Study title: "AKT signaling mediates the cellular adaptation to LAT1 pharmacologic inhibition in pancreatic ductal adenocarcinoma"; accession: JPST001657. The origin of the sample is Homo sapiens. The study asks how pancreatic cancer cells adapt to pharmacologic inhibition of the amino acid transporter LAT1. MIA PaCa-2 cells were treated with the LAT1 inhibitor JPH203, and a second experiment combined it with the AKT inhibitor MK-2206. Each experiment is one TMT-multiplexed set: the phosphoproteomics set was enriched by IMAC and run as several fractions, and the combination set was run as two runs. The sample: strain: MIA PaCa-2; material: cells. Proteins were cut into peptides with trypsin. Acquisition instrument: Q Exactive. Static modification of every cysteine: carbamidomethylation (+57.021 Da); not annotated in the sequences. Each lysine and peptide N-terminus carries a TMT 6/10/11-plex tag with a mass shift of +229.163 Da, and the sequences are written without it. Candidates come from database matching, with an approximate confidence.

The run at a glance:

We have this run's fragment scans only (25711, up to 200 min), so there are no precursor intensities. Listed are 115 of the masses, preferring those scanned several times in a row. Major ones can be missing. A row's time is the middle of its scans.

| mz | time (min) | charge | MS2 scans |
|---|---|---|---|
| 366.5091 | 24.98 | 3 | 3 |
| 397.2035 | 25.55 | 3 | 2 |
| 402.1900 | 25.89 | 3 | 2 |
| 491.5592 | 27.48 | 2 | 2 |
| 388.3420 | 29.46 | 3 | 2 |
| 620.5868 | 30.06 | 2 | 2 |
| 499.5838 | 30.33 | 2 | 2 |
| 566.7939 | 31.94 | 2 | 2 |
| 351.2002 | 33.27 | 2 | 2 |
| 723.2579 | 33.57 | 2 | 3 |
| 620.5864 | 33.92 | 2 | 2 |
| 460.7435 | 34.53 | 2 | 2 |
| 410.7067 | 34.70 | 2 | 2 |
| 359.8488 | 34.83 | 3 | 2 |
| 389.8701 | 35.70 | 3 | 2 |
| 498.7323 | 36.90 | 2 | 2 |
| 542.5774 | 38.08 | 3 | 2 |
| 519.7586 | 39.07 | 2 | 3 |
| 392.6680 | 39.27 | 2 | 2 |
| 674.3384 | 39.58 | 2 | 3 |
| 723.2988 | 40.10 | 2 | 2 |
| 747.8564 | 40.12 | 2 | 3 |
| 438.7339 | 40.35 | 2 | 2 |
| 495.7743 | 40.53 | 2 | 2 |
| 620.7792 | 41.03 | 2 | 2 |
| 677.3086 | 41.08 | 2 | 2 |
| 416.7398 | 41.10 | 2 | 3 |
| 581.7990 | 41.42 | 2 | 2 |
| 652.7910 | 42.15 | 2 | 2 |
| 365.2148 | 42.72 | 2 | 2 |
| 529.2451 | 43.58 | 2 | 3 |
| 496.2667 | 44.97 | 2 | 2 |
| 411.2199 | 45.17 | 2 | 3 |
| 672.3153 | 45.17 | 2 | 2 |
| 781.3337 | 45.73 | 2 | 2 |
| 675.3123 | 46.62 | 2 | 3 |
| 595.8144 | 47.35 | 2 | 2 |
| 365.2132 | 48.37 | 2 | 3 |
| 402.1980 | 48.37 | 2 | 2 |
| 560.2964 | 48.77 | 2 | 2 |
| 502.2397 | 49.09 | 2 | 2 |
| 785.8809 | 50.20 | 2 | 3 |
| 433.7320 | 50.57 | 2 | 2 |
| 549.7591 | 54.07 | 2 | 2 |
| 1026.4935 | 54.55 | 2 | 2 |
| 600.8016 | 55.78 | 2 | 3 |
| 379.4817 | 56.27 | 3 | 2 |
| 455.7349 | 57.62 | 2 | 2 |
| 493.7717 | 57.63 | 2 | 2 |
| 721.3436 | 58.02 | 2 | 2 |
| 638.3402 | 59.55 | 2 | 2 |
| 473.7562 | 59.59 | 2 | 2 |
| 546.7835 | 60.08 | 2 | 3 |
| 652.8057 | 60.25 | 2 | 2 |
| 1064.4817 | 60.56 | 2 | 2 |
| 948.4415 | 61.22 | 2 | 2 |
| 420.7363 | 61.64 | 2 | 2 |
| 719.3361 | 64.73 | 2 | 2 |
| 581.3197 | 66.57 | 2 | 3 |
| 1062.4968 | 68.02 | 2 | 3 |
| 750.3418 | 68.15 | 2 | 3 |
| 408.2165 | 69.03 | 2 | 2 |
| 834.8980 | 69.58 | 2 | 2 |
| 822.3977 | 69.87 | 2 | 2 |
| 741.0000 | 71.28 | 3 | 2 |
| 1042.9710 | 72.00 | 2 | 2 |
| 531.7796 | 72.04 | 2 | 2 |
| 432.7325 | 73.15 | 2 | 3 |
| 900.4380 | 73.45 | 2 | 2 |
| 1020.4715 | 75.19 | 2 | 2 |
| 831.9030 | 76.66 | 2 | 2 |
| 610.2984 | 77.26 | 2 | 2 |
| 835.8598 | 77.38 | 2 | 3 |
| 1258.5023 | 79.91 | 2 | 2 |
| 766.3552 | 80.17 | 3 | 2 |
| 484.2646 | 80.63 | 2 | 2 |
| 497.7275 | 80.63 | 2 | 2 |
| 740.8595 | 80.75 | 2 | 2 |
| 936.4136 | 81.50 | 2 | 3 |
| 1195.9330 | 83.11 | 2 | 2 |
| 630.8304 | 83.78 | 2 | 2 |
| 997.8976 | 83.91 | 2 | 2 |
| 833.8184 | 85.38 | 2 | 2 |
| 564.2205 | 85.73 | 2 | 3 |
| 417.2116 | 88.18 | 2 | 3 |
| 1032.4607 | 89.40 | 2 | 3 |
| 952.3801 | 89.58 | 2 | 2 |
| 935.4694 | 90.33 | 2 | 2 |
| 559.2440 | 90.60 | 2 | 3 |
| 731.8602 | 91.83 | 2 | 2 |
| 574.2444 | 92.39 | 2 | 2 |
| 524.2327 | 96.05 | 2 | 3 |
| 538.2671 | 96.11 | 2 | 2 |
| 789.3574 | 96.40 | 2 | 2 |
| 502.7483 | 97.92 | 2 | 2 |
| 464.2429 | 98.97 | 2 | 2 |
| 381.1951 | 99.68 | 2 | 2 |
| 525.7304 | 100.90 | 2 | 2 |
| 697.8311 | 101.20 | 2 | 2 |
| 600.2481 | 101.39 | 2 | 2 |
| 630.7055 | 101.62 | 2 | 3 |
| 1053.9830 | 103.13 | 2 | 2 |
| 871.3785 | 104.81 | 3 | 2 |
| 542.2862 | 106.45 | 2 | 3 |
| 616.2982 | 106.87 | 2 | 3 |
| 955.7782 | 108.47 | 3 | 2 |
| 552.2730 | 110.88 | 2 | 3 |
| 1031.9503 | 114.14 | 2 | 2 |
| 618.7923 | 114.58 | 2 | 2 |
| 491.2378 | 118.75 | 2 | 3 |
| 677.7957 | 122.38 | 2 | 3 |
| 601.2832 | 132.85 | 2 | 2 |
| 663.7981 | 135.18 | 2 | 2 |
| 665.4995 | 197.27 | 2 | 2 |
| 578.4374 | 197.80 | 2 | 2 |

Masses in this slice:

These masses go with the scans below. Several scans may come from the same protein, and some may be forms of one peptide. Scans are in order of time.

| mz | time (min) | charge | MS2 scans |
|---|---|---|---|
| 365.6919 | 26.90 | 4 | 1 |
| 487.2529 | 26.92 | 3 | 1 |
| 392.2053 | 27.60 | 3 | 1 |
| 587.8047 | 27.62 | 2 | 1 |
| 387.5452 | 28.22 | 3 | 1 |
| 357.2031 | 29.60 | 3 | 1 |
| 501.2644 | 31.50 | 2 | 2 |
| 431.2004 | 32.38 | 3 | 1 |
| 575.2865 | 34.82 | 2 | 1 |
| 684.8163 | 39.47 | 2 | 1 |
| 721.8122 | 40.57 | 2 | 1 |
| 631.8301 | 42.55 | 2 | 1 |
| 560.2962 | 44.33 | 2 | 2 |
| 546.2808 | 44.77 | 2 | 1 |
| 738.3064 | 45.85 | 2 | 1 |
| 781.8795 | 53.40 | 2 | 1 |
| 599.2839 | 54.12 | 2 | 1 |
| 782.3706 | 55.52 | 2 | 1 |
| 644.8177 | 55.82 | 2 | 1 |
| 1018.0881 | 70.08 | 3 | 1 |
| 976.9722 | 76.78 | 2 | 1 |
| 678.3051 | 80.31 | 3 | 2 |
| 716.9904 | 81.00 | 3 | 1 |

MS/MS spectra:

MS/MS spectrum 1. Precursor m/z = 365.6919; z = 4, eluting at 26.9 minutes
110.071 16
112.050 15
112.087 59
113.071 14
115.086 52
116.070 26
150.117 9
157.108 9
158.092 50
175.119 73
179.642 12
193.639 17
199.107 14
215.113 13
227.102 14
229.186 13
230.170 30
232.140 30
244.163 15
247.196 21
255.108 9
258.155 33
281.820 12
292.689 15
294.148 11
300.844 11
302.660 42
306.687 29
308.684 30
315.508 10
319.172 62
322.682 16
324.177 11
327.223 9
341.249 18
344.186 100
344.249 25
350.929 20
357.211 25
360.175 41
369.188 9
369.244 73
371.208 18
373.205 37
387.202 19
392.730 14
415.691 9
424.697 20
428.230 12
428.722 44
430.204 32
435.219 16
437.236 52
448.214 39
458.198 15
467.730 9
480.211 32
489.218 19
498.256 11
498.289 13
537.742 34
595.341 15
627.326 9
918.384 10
Sequence: RPEEDRESGR - 0.99
Source protein: Serine/threonine-protein kinase MARK2 (MARK2, Q7KZI7)
Peak annotations:
  112.087 immonium R-NH3
  157.108 y1-H2O
  158.092 y1-NH3
  175.119 y1
  193.639 b1 2+
  199.107 internal PE-CO
  215.113 y2-NH3
  227.102 internal PE
  230.170 whole tag
  232.140 y2
  294.148 y5-NH3 2+
  302.660 y5 2+
  306.687 b3 2+
  319.172 y3
  360.175 y6 2+
  371.208 b4 2+
  415.691 y7-H2O 2+
  424.697 y7 2+
  428.722 b5 2+
  430.204 y4-H2O
  448.214 y4
  480.211 y8-H2O 2+
  489.218 y8 2+
  498.256 b6-NH3 2+
  537.742 y9 2+
  595.341 b3-NH3

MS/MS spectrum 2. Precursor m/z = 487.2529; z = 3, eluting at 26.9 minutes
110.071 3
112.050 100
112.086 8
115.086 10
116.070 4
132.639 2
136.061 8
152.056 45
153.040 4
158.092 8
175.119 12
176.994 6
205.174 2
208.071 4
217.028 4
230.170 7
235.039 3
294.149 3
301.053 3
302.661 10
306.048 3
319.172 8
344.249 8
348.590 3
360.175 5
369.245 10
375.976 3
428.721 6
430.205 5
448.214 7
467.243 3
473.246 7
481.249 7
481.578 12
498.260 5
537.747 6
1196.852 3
Same neutral mass as scan 1, in a different charge state and at about the same time. Shared peaks include that scan's b5 2+, y1, y3, y4, y5 2+, y6 2+ and y9 2+.
Sequence: RPEEDRESGR - 0.99
Source protein: Serine/threonine-protein kinase MARK2 (MARK2, Q7KZI7)
Peak annotations:
  112.086 immonium R-NH3
  158.092 y1-NH3
  175.119 y1
  230.170 whole tag
  294.149 y5-NH3 2+
  302.661 y5 2+
  319.172 y3
  360.175 y6 2+
  428.721 b5 2+
  430.205 y4-H2O
  448.214 y4
  481.249 parent-H2O 3+
  481.578 parent-NH3 3+
  498.260 b6-NH3 2+
  537.747 y9 2+

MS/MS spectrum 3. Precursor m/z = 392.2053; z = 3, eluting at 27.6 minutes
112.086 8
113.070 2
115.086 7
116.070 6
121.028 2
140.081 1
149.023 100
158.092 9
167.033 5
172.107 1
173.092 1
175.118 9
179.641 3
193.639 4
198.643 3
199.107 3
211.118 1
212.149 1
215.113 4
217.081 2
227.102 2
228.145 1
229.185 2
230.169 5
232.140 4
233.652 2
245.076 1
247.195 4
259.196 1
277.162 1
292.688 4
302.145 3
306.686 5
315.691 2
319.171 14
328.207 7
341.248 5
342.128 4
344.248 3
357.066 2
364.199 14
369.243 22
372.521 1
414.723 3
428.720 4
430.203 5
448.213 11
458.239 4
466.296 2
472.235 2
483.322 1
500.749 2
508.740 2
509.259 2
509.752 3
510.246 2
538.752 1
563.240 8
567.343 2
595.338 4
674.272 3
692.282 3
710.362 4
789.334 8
Sequence: RPEDESGR - 0.99
Source protein: Regulator of nonsense transcripts 3B (UPF3B, Q9BZI7)
Peak annotations:
  112.086 immonium R-NH3
  158.092 y1-NH3
  175.118 y1
  193.639 b1 2+
  215.113 y2-NH3
  230.169 whole tag
  232.140 y2
  233.652 b2-NH3 2+
  302.145 y3-NH3
  306.686 b3 2+
  319.171 y3
  342.128 internal PED
  364.199 b4 2+
  428.720 b5 2+
  430.203 y4-H2O
  448.213 y4
  466.296 b2-NH3
  472.235 b6 2+
  483.322 b2
  500.749 b7 2+
  563.240 y5
  595.338 b3-NH3
  674.272 y6-H2O
  692.282 y6
  710.362 b4-NH3
  789.334 y7

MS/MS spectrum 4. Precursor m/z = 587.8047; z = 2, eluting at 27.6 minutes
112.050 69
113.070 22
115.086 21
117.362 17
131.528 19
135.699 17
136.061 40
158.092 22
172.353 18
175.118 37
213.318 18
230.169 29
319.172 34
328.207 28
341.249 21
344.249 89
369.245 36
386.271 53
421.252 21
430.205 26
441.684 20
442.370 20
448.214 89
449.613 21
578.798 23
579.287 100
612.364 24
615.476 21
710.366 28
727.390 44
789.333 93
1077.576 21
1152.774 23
Same neutral mass as scan 3, in a different charge state and at about the same time. Shared peaks include scan 3's y1, y3, y4 and y7.
Sequence: RPEDESGR - 0.98
Source protein: Regulator of nonsense transcripts 3B (UPF3B, Q9BZI7)
Peak annotations:
  158.092 y1-NH3
  175.118 y1
  230.169 whole tag
  319.172 y3
  386.271 b1
  430.205 y4-H2O
  448.214 y4
  578.798 parent-H2O 2+
  579.287 parent-NH3 2+
  612.364 b3
  710.366 b4-NH3
  727.390 b4
  789.333 y7

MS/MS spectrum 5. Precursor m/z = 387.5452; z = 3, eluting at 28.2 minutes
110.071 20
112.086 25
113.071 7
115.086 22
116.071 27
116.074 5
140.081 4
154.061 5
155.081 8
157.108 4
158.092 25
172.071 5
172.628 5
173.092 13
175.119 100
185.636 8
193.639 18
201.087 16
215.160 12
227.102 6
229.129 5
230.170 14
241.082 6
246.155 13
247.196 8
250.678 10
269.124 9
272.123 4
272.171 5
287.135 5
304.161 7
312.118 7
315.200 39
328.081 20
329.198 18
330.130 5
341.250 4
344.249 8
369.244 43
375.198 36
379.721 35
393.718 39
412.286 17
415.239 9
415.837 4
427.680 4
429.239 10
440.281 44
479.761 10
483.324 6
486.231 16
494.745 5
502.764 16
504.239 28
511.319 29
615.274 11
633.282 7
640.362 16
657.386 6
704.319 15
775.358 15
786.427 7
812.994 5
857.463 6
Sequence: RAAEEAER - 0.99
Source protein: Hepatocyte growth factor-regulated tyrosine kinase substrate (HGS, O14964)
Peak annotations:
  112.086 immonium R-NH3
  157.108 y1-H2O
  158.092 y1-NH3
  173.092 internal AE-CO
  175.119 y1
  193.639 b1 2+
  201.087 internal AE
  230.170 whole tag
  272.123 internal AAE
  287.135 y2-NH3
  304.161 y2
  312.118 internal AEE-H2O
  329.198 b4 2+
  330.130 internal AEE
  375.198 y3
  393.718 b5 2+
  429.239 b6 2+
  440.281 b2-NH3
  486.231 y4-H2O
  504.239 y4
  511.319 b3-NH3
  615.274 y5-H2O
  633.282 y5
  640.362 b4-NH3
  657.386 b4
  704.319 y6
  775.358 y7
  786.427 b5
  857.463 b6

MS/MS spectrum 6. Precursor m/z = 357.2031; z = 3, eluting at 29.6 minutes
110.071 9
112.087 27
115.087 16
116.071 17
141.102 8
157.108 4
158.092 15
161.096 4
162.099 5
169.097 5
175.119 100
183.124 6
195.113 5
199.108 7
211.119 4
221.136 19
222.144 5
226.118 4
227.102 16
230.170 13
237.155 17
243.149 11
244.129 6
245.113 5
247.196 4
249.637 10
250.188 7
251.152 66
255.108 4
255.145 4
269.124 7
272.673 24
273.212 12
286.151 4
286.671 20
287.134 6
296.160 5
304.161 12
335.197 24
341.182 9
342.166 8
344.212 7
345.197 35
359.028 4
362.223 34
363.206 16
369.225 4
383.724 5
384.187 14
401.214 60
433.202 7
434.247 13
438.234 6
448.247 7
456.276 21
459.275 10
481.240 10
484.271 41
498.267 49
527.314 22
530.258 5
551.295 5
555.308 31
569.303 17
Sequence: DRAPPER - 0.99
Source protein: Nuclear RNA export factor 1 (NXF1, Q9UBU9)
Peak annotations:
  112.087 immonium R-NH3
  141.102 internal AP-CO
  157.108 y1-H2O
  158.092 y1-NH3
  169.097 internal AP
  175.119 y1
  195.113 internal PP
  199.108 internal PE-CO
  227.102 internal PE
  230.170 whole tag
  249.637 y4 2+
  251.152 b2 2+
  286.151 y2-H2O
  286.671 b3 2+
  287.134 y2-NH3
  304.161 y2
  335.197 b4 2+
  345.197 b1
  363.206 y6 2+
  383.724 b5 2+
  384.187 y3-NH3
  401.214 y3
  448.247 b6 2+
  481.240 y4-NH3
  484.271 b2-NH3
  498.267 y4
  551.295 y5-H2O
  555.308 b3-NH3
  569.303 y5

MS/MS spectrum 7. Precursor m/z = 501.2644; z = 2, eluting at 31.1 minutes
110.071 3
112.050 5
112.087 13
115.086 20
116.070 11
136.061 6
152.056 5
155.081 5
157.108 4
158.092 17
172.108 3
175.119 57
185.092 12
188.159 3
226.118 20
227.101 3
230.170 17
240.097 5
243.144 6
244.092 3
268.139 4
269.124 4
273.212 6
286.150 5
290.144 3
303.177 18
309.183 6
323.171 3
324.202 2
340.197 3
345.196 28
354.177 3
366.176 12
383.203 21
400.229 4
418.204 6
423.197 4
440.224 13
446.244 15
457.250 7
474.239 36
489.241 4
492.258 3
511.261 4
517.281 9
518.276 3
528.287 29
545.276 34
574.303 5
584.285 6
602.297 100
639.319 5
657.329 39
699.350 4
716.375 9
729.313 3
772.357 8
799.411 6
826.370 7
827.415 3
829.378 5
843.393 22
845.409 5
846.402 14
Sequence: DEAGPQR - 0.99
Source protein: Protein KRI1 homolog (KRI1, Q8N9T8)
Peak annotations:
  112.087 immonium R-NH3
  155.081 internal GP
  157.108 y1-H2O
  158.092 y1-NH3
  175.119 y1
  226.118 internal PQ
  230.170 whole tag
  286.150 y2-NH3
  303.177 y2
  345.196 b1
  354.177 internal AGPQ
  383.203 y3-NH3
  400.229 y3
  440.224 y4-NH3
  446.244 a2
  457.250 y4
  474.239 b2
  492.258 parent-H2O 2+
  511.261 y5-NH3
  517.281 a3
  528.287 y5
  545.276 b3
  574.303 a4
  584.285 b4-H2O
  602.297 b4
  639.319 y6-H2O
  657.329 y6
  699.350 b5
  799.411 a6
  827.415 b6

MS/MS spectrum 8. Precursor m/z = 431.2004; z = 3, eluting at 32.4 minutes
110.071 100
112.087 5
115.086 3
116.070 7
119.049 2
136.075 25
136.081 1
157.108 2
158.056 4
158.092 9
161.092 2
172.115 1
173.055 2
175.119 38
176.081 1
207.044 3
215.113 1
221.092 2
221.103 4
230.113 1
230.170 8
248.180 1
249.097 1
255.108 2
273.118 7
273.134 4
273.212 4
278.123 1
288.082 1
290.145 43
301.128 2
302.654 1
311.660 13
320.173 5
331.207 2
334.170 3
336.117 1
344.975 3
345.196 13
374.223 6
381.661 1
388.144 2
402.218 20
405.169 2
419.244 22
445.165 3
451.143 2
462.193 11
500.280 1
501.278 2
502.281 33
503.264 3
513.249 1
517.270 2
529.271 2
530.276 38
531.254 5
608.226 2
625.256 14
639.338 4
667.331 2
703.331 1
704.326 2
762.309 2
Sequence: DGQHYGDDR - 0.99
Source protein: Scaffold attachment factor B2 (SAFB2, Q14151)
Peak annotations:
  110.071 immonium H
  112.087 immonium R-NH3
  136.075 immonium Y
  157.108 y1-H2O
  158.092 y1-NH3
  173.055 internal GD
  175.119 y1
  221.092 internal YG
  230.170 whole tag
  273.118 y2-NH3
  273.134 internal HY-CO
  288.082 internal GDD
  290.145 y2
  301.128 internal HY
  334.170 b4 2+
  336.117 internal YGD
  345.196 b1
  374.223 a2
  381.661 y6 2+
  388.144 y3-NH3
  402.218 b2
  405.169 y3
  445.165 y4-NH3
  451.143 internal YGDD
  462.193 y4
  502.281 a3
  513.249 b3-NH3
  530.276 b3
  608.226 y5-NH3
  625.256 y5
  639.338 a4
  667.331 b4
  762.309 y6

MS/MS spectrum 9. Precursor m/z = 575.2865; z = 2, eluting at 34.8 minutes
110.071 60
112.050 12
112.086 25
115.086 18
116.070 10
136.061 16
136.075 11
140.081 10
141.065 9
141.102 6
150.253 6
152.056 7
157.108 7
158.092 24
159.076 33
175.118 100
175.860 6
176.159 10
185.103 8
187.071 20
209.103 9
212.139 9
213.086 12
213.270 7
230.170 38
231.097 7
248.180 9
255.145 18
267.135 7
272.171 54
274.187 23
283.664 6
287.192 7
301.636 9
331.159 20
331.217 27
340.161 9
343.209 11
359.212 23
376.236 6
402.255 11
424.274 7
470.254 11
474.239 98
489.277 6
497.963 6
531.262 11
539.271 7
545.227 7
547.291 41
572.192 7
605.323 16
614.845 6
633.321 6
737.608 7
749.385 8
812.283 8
Sequence: not identified

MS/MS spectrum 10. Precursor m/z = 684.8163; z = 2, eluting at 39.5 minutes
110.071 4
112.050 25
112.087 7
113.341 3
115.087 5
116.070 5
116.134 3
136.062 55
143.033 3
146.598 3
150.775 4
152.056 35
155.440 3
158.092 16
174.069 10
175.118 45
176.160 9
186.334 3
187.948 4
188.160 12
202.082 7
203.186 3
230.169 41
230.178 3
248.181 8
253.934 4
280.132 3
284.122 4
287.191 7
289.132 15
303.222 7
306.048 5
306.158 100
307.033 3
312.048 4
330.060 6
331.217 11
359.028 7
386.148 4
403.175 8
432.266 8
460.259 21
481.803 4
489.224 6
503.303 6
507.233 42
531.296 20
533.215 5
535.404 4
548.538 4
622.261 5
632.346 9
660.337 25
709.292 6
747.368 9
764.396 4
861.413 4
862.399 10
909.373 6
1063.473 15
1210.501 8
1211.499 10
Sequence: TEAESN[Deamidated]SNMR - 0.95
Source protein: Pericentriolar material 1 protein (PCM1, Q15154)
Peak annotations:
  112.087 immonium R-NH3
  158.092 y1-NH3
  175.118 y1
  202.082 internal SN
  230.169 whole tag
  289.132 y2-NH3
  303.222 a1
  306.158 y2
  331.217 b1
  403.175 y3-NH3
  432.266 a2
  460.259 b2
  489.224 y4-H2O
  503.303 a3
  507.233 y4
  531.296 b3
  622.261 y5
  632.346 a4
  660.337 b4
  709.292 y6
  747.368 b5
  862.399 b6
  909.373 y8
  1063.473 b8

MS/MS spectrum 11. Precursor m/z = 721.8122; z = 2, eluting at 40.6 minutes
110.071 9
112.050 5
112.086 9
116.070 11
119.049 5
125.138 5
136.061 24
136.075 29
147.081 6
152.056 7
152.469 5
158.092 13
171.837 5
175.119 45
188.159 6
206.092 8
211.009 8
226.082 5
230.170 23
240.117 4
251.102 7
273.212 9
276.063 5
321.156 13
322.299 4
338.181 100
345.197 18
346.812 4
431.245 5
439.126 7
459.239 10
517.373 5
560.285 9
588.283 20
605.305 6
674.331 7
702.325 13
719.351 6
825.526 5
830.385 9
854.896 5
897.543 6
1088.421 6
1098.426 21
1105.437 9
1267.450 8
Sequence: DNENQCDYR - 0.99
Source protein: Shugoshin 2 (SGO2, Q562F6)
Peak annotations:
  112.086 immonium R-NH3
  136.075 immonium Y
  158.092 y1-NH3
  175.119 y1
  230.170 whole tag
  276.063 internal CD
  321.156 y2-NH3
  338.181 y2
  345.197 b1
  431.245 a2
  439.126 internal CDY
  459.239 b2
  560.285 a3
  588.283 b3
  674.331 a4
  702.325 b4
  830.385 b5
  1088.421 b7-NH3
  1098.426 y8
  1105.437 b7

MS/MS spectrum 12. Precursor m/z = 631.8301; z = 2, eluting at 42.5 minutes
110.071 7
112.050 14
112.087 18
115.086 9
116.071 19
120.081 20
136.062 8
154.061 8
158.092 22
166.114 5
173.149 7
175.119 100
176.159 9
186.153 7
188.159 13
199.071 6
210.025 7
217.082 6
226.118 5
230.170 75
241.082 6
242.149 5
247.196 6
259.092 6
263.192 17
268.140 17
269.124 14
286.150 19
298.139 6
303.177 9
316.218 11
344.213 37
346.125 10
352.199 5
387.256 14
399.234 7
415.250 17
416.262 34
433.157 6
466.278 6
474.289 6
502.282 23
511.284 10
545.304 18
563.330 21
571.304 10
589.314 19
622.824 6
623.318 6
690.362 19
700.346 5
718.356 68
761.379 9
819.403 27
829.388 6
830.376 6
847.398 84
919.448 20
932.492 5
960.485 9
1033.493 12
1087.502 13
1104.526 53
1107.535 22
Sequence: NASSEEIQR - 0.99
Source protein: Nuclear RNA export factor 1 (NXF1, Q9UBU9)
Peak annotations:
  112.087 immonium R-NH3
  158.092 y1-NH3
  175.119 y1
  199.071 internal SE-H2O
  217.082 internal SE
  230.170 whole tag
  241.082 internal EE-H2O
  242.149 internal IQ
  259.092 internal EE
  286.150 y2-NH3
  303.177 y2
  316.218 a1
  344.213 b1
  346.125 internal SEE
  387.256 a2
  399.234 y3-NH3
  415.250 b2
  416.262 y3
  433.157 internal SSEE
  474.289 a3
  502.282 b3
  545.304 y4
  571.304 b4-H2O
  589.314 b4
  622.824 parent-H2O 2+
  623.318 parent-NH3 2+
  690.362 a5
  700.346 b5-H2O
  718.356 b5
  761.379 y6
  819.403 a6
  829.388 b6-H2O
  830.376 b6-NH3
  847.398 b6
  919.448 y8
  932.492 a7
  960.485 b7

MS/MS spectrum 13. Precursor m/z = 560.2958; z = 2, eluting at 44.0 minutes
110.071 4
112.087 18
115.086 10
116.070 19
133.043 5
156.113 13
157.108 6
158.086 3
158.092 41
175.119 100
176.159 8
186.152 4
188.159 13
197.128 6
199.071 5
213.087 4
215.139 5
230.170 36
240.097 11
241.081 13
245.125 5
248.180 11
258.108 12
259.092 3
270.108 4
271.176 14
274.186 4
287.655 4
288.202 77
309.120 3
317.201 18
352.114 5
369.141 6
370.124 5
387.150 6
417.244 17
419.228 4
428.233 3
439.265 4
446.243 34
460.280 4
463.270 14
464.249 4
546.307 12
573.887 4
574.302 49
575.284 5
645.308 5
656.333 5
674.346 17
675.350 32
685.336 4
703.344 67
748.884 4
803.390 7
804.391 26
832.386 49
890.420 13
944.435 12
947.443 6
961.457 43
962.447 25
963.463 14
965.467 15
Sequence: SEQEELR - 0.99
Source protein: Protein KRI1 homolog (KRI1, Q8N9T8)
Peak annotations:
  112.087 immonium R-NH3
  157.108 y1-H2O
  158.092 y1-NH3
  175.119 y1
  230.170 whole tag
  240.097 internal EQ-H2O
  241.081 internal EE-H2O
  258.108 internal EQ
  259.092 internal EE
  271.176 y2-NH3
  288.202 y2
  317.201 b1
  369.141 internal EQE-H2O
  387.150 internal EQE
  417.244 y3
  428.233 b2-H2O
  446.243 b2
  546.307 a3
  574.302 b3
  656.333 y5-H2O
  674.346 y5
  675.350 a4
  685.336 b4-H2O
  703.344 b4
  803.390 y6
  804.391 a5
  832.386 b5

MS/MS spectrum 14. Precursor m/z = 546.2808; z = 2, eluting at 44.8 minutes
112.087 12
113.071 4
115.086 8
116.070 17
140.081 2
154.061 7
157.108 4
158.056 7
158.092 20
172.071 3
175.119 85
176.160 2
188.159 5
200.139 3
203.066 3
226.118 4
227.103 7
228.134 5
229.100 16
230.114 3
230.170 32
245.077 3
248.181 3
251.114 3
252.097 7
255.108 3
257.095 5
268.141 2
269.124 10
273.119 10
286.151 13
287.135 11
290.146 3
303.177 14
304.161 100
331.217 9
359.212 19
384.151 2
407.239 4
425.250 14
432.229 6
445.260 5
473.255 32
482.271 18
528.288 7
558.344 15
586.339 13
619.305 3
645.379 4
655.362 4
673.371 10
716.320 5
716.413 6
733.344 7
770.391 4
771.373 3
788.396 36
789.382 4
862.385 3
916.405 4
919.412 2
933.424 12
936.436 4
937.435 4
Sequence: ENLSDER - 0.98
Source protein: Regulator of nonsense transcripts 3B (UPF3B, Q9BZI7)
Peak annotations:
  112.087 immonium R-NH3
  157.108 y1-H2O
  158.092 y1-NH3
  175.119 y1
  200.139 internal NL-CO
  203.066 internal SD
  228.134 internal NL
  230.170 whole tag
  245.077 internal DE
  286.151 y2-H2O
  287.135 y2-NH3
  304.161 y2
  331.217 a1
  359.212 b1
  445.260 a2
  473.255 b2
  558.344 a3
  586.339 b3
  619.305 y5
  645.379 a4
  655.362 b4-H2O
  673.371 b4
  716.320 y6-NH3
  733.344 y6
  770.391 b5-H2O
  771.373 b5-NH3
  788.396 b5

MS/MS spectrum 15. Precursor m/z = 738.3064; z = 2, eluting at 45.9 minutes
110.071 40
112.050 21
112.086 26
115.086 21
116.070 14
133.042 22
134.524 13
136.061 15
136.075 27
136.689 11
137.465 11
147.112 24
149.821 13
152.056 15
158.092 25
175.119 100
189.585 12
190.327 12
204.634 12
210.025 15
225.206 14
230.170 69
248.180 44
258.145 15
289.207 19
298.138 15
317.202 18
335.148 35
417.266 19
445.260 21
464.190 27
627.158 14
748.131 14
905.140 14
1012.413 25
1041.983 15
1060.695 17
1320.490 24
Sequence: SQYECDECR - 0.65
Source protein: Zinc finger protein 544 (ZNF544, Q6NX49), if the peptide is right
Peak annotations:
  112.086 immonium R-NH3
  133.042 immonium C(cam)
  136.075 immonium Y
  158.092 y1-NH3
  175.119 y1
  230.170 whole tag
  289.207 a1
  317.202 b1
  335.148 y2
  417.266 a2
  445.260 b2
  464.190 y3
  1012.413 b6

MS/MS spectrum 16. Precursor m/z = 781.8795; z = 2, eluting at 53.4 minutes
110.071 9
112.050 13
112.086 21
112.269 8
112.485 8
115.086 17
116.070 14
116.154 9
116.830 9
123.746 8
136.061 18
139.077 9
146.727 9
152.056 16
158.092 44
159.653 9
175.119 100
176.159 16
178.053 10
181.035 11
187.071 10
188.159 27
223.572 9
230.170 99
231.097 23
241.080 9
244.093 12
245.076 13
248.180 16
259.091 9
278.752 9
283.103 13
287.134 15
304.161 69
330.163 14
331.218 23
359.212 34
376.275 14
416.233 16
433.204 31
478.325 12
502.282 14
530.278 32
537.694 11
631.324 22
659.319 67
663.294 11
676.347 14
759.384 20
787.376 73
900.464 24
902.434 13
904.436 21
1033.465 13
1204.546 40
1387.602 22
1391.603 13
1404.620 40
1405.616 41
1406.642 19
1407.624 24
Sequence: EGNEQLTEEER - 0.99
Source protein: ATPase family gene 2 protein homolog A (AFG2A, Q8NB90)
Peak annotations:
  112.086 immonium R-NH3
  158.092 y1-NH3
  175.119 y1
  230.170 whole tag
  231.097 internal TE
  241.080 internal EE-H2O
  244.093 internal NE
  259.091 internal EE
  287.134 y2-NH3
  304.161 y2
  331.218 a1
  359.212 b1
  416.233 b2
  433.204 y3
  502.282 a3
  530.278 b3
  631.324 a4
  659.319 b4
  663.294 y5
  759.384 a5
  787.376 b5
  900.464 b6
  904.436 y7
  1204.546 y10

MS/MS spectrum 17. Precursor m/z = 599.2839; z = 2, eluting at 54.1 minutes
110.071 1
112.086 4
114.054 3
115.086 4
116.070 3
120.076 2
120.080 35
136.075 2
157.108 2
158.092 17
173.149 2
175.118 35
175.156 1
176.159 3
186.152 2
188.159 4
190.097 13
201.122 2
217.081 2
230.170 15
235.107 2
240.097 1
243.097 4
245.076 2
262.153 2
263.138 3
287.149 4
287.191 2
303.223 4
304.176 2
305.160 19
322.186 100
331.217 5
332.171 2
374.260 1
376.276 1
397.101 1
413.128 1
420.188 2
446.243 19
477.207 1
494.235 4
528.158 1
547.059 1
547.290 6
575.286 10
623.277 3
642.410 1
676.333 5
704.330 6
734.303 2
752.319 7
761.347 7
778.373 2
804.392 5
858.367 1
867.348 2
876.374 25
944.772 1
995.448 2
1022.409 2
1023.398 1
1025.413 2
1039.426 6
Sequence: TDEEGDFR - 0.99
Source protein: Junctional adhesion molecule C (JAM3, Q9BX67)
Peak annotations:
  112.086 immonium R-NH3
  120.080 immonium F
  157.108 y1-H2O
  158.092 y1-NH3
  175.118 y1
  217.081 internal DE-CO
  230.170 whole tag
  245.076 internal DE
  303.223 a1
  304.176 y2-H2O
  305.160 y2-NH3
  322.186 y2
  331.217 b1
  420.188 y3-NH3
  446.243 b2
  477.207 y4-NH3
  494.235 y4
  547.290 a3
  575.286 b3
  623.277 y5
  676.333 a4
  704.330 b4
  734.303 y6-H2O
  752.319 y6
  761.347 b5
  858.367 b6-H2O
  867.348 y7
  876.374 b6

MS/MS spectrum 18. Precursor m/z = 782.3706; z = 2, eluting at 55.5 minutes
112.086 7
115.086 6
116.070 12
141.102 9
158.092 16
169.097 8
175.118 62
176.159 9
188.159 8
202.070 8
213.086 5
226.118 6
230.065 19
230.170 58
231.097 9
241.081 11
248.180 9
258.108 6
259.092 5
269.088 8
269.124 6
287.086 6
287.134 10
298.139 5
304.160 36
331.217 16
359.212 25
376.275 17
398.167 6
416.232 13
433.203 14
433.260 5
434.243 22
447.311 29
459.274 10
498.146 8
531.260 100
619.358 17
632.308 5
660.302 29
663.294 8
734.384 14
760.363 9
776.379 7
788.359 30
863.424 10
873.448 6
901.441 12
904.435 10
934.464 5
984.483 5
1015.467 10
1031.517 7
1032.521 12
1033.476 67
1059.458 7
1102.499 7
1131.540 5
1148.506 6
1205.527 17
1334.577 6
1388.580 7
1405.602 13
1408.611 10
Relative to scan 16, this peptide measures about 0.98 Da heavier. The peaks in common include scan 16's b1, b2, y1, y2, y3, y5 and y7. Moved by the same mass: that scan's b3 to 531.260, b4 to 660.302, b5 to 788.359, b6 to 901.441, y10 to 1205.527.
Sequence: EGN[Deamidated]EQLTEEER - 0.99
Source protein: ATPase family gene 2 protein homolog A (AFG2A, Q8NB90)
Peak annotations:
  112.086 immonium R-NH3
  158.092 y1-NH3
  175.118 y1
  213.086 internal TE-H2O
  230.170 whole tag
  231.097 internal TE
  241.081 internal EE-H2O
  258.108 internal EQ
  259.092 internal EE
  287.134 y2-NH3
  304.160 y2
  331.217 a1
  359.212 b1
  416.232 b2
  433.203 y3
  531.260 b3
  632.308 a4
  660.302 b4
  663.294 y5
  760.363 a5
  776.379 y6
  788.359 b5
  873.448 a6
  901.441 b6
  904.435 y7
  984.483 b7-H2O
  1015.467 y8-H2O
  1033.476 y8
  1131.540 b8
  1148.506 y9
  1205.527 y10

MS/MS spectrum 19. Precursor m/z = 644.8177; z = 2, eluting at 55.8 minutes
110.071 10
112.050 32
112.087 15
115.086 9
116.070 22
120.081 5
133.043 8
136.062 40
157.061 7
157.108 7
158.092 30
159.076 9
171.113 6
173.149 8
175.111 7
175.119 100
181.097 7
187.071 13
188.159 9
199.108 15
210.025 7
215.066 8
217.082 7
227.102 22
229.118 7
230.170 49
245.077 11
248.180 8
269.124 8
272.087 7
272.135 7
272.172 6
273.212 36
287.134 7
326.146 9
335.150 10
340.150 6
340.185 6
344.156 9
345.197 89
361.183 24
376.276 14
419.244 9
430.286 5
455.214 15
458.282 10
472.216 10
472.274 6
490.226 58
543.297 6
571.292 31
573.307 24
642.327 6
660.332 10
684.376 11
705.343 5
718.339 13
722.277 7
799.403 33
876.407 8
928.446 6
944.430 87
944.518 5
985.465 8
Sequence: DPELDEGER - 0.99
Source protein: Protein KRI1 homolog (KRI1, Q8N9T8)
Peak annotations:
  112.087 immonium R-NH3
  157.108 y1-H2O
  158.092 y1-NH3
  159.076 internal EG-CO
  175.119 y1
  187.071 internal EG
  199.108 internal PE-CO
  217.082 internal DE-CO
  227.102 internal PE
  229.118 internal LD
  230.170 whole tag
  245.077 internal DE
  287.134 y2-NH3
  340.185 internal PEL
  344.156 y3-NH3
  345.197 b1
  361.183 y3
  455.214 internal PELD
  472.216 y4-H2O
  490.226 y4
  543.297 a3
  571.292 b3
  684.376 b4
  718.339 y6
  799.403 b5
  928.446 b6
  944.430 y8
  985.465 b7

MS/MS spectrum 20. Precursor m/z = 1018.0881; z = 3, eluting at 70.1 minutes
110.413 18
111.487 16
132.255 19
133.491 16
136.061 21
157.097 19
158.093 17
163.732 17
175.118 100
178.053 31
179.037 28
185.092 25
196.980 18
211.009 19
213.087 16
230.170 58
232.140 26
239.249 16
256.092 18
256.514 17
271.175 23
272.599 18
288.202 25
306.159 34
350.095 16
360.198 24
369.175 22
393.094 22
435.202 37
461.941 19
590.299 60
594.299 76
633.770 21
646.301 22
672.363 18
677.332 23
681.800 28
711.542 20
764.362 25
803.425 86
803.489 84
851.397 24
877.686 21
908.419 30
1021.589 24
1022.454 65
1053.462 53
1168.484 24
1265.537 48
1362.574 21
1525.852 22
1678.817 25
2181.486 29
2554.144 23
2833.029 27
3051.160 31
Sequence: GTSDSSSGNVSEGES[Phospho]PPDSQEDSFQGR - 0.70; or GTSDSSSGNVS[Phospho]EGESPPDSQEDSFQGR - 0.30
Source protein: PHD finger protein 10 (PHF10, Q8WUB8)
Peak annotations for the leading candidate:
  158.093 y1-NH3
  175.118 y1
  230.170 whole tag
  232.140 y2
  360.198 y3
  590.299 b4
  594.299 y5
  677.332 b5
  681.800 y12 2+
  764.362 b6
  851.397 b7
  908.419 b8
  1022.454 b9
  1053.462 y9
  1168.484 y10
  1265.537 y11
  1362.574 y12

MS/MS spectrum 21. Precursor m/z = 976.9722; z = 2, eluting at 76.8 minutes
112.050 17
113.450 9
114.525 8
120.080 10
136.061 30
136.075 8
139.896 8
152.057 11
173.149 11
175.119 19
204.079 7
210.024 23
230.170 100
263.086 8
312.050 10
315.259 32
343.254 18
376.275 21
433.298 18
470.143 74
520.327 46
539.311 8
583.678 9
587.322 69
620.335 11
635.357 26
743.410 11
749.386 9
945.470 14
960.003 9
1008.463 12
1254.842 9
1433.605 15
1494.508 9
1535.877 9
Sequence: IEDVGSDEEDDSGK - 0.99
Source protein: Heat shock protein HSP 90-beta (HSP90AB1, P08238) (or a close relative)
Peak annotations:
  230.170 whole tag
  315.259 a1
  343.254 b1
  376.275 y1
  433.298 y2
  520.327 y3
  587.322 b3
  635.357 y4
  743.410 b5
  945.470 b7
  1008.463 y7
  1433.605 b11

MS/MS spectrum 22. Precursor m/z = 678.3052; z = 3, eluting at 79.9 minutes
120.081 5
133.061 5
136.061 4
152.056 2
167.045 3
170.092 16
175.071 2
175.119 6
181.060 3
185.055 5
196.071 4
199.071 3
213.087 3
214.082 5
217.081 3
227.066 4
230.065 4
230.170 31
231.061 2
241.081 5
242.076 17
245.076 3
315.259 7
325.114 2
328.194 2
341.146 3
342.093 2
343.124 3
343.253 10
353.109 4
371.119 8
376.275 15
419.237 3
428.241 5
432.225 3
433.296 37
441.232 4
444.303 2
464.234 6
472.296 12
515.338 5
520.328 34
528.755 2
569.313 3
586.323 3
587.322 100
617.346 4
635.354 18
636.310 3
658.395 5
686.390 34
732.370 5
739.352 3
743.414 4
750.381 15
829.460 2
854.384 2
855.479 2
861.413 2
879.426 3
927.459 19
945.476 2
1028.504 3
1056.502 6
Against scan 21, this peptide measures about 79.96 Da heavier. Shared peaks include that scan's b1, b3, b5, y1, y2, y3 and y4.
Sequence: IEDVGS[Phospho]DEEDDSGK - 0.99
Source protein: Heat shock protein HSP 90-beta (HSP90AB1, P08238) (or a close relative)
Peak annotations:
  217.081 internal ED-CO
  227.066 internal ED-H2O
  230.170 whole tag
  231.061 internal DD
  245.076 internal ED
  315.259 a1
  343.253 b1
  376.275 y1
  433.296 y2
  444.303 a2
  472.296 b2
  520.328 y3
  569.313 b3-H2O
  587.322 b3
  617.346 y4-H2O
  635.354 y4
  658.395 a4
  686.390 b4
  732.370 y5-H2O
  743.414 b5
  750.381 y5
  861.413 y6-H2O
  879.426 y6
  927.459 b7-H3PO4
  1056.502 b8-H3PO4

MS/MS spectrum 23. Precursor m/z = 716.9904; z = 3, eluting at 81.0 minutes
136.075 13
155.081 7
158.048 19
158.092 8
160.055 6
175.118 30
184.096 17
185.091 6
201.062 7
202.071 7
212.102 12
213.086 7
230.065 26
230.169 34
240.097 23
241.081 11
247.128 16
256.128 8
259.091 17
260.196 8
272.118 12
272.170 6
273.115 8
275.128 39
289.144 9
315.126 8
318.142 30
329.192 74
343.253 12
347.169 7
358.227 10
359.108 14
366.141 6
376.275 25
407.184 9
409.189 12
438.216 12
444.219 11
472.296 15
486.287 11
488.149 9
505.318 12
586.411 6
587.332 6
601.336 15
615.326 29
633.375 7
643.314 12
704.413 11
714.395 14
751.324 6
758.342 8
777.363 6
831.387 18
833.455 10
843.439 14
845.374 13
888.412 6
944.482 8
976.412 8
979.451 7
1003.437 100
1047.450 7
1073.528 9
Sequence: LEEDDGDVAMSDAQDGPR - 0.99
Source protein: Nuclear RNA export factor 1 (NXF1, Q9UBU9)
Peak annotations:
  158.092 y1-NH3
  175.118 y1
  230.169 whole tag
  272.170 y2
  315.126 internal DAQ
  329.192 y3
  343.253 b1
  444.219 y4
  472.296 b2
  601.336 b3
  643.314 y6
  758.342 y7
  831.387 b5
  845.374 y8
  888.412 b6
  976.412 y9
  1003.437 b7
  1047.450 y10

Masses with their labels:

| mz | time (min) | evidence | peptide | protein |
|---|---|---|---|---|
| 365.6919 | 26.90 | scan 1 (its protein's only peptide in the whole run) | RPEEDRESGR | MARK2 (rests on one peptide) |
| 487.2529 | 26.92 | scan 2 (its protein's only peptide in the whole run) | RPEEDRESGR | MARK2 (rests on one peptide) |
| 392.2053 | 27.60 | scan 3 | RPEDESGR | UPF3B |
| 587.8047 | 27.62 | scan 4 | RPEDESGR | UPF3B |
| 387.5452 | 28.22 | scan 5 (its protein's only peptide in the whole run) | RAAEEAER | HGS (rests on one peptide) |
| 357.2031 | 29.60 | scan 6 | DRAPPER | NXF1 |
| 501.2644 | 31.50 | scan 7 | DEAGPQR | KRI1 |
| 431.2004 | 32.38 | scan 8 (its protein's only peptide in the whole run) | DGQHYGDDR | SAFB2 (rests on one peptide) |
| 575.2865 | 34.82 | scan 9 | unknown | - |
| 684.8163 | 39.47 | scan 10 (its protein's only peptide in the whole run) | TEAESN[Deamidated]SNMR | PCM1 (rests on one peptide) |
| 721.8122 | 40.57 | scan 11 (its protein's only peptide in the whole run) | DNENQCDYR | SGO2 (rests on one peptide) |
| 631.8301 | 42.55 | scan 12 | NASSEEIQR | NXF1 |
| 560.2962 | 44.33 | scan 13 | SEQEELR | KRI1 |
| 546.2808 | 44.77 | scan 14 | ENLSDER | UPF3B |
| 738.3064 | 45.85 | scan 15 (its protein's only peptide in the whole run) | SQYECDECR (uncertain) | ZNF544, if the peptide is right (rests on one peptide) |
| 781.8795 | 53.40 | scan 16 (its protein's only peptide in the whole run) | EGNEQLTEEER | AFG2A (rests on one peptide) |
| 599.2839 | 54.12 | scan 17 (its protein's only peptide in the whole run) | TDEEGDFR | JAM3 (rests on one peptide) |
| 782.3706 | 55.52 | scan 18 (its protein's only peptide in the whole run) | EGN[Deamidated]EQLTEEER | AFG2A (rests on one peptide) |
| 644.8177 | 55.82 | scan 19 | DPELDEGER | KRI1 |
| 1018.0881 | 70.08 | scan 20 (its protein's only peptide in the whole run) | GTSDSSSGNVSEGES[Phospho]PPDSQEDSFQGR (site uncertain) | PHF10 (rests on one peptide) |
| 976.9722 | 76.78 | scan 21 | IEDVGSDEEDDSGK | HSP90AB1 (or a close relative) |
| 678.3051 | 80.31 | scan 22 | IEDVGS[Phospho]DEEDDSGK | HSP90AB1 (or a close relative) |
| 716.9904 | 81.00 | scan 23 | LEEDDGDVAMSDAQDGPR | NXF1 |

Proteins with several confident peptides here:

- Scans 3, 4 and 14: 2 peptides of Regulator of nonsense transcripts 3B (UPF3B, Q9BZI7). These scans cover residues 307-313 and 336-343 of its 483 residues.
- Scans 6, 12 and 23: 3 peptides of Nuclear RNA export factor 1 (NXF1, Q9UBU9). These scans cover residues 52-69, 99-105 and 538-546 of its 619 residues.
- Scans 7, 13 and 19: 3 peptides of Protein KRI1 homolog (KRI1, Q8N9T8). These scans cover residues 230-238, 562-568 and 608-614 of its 703 residues.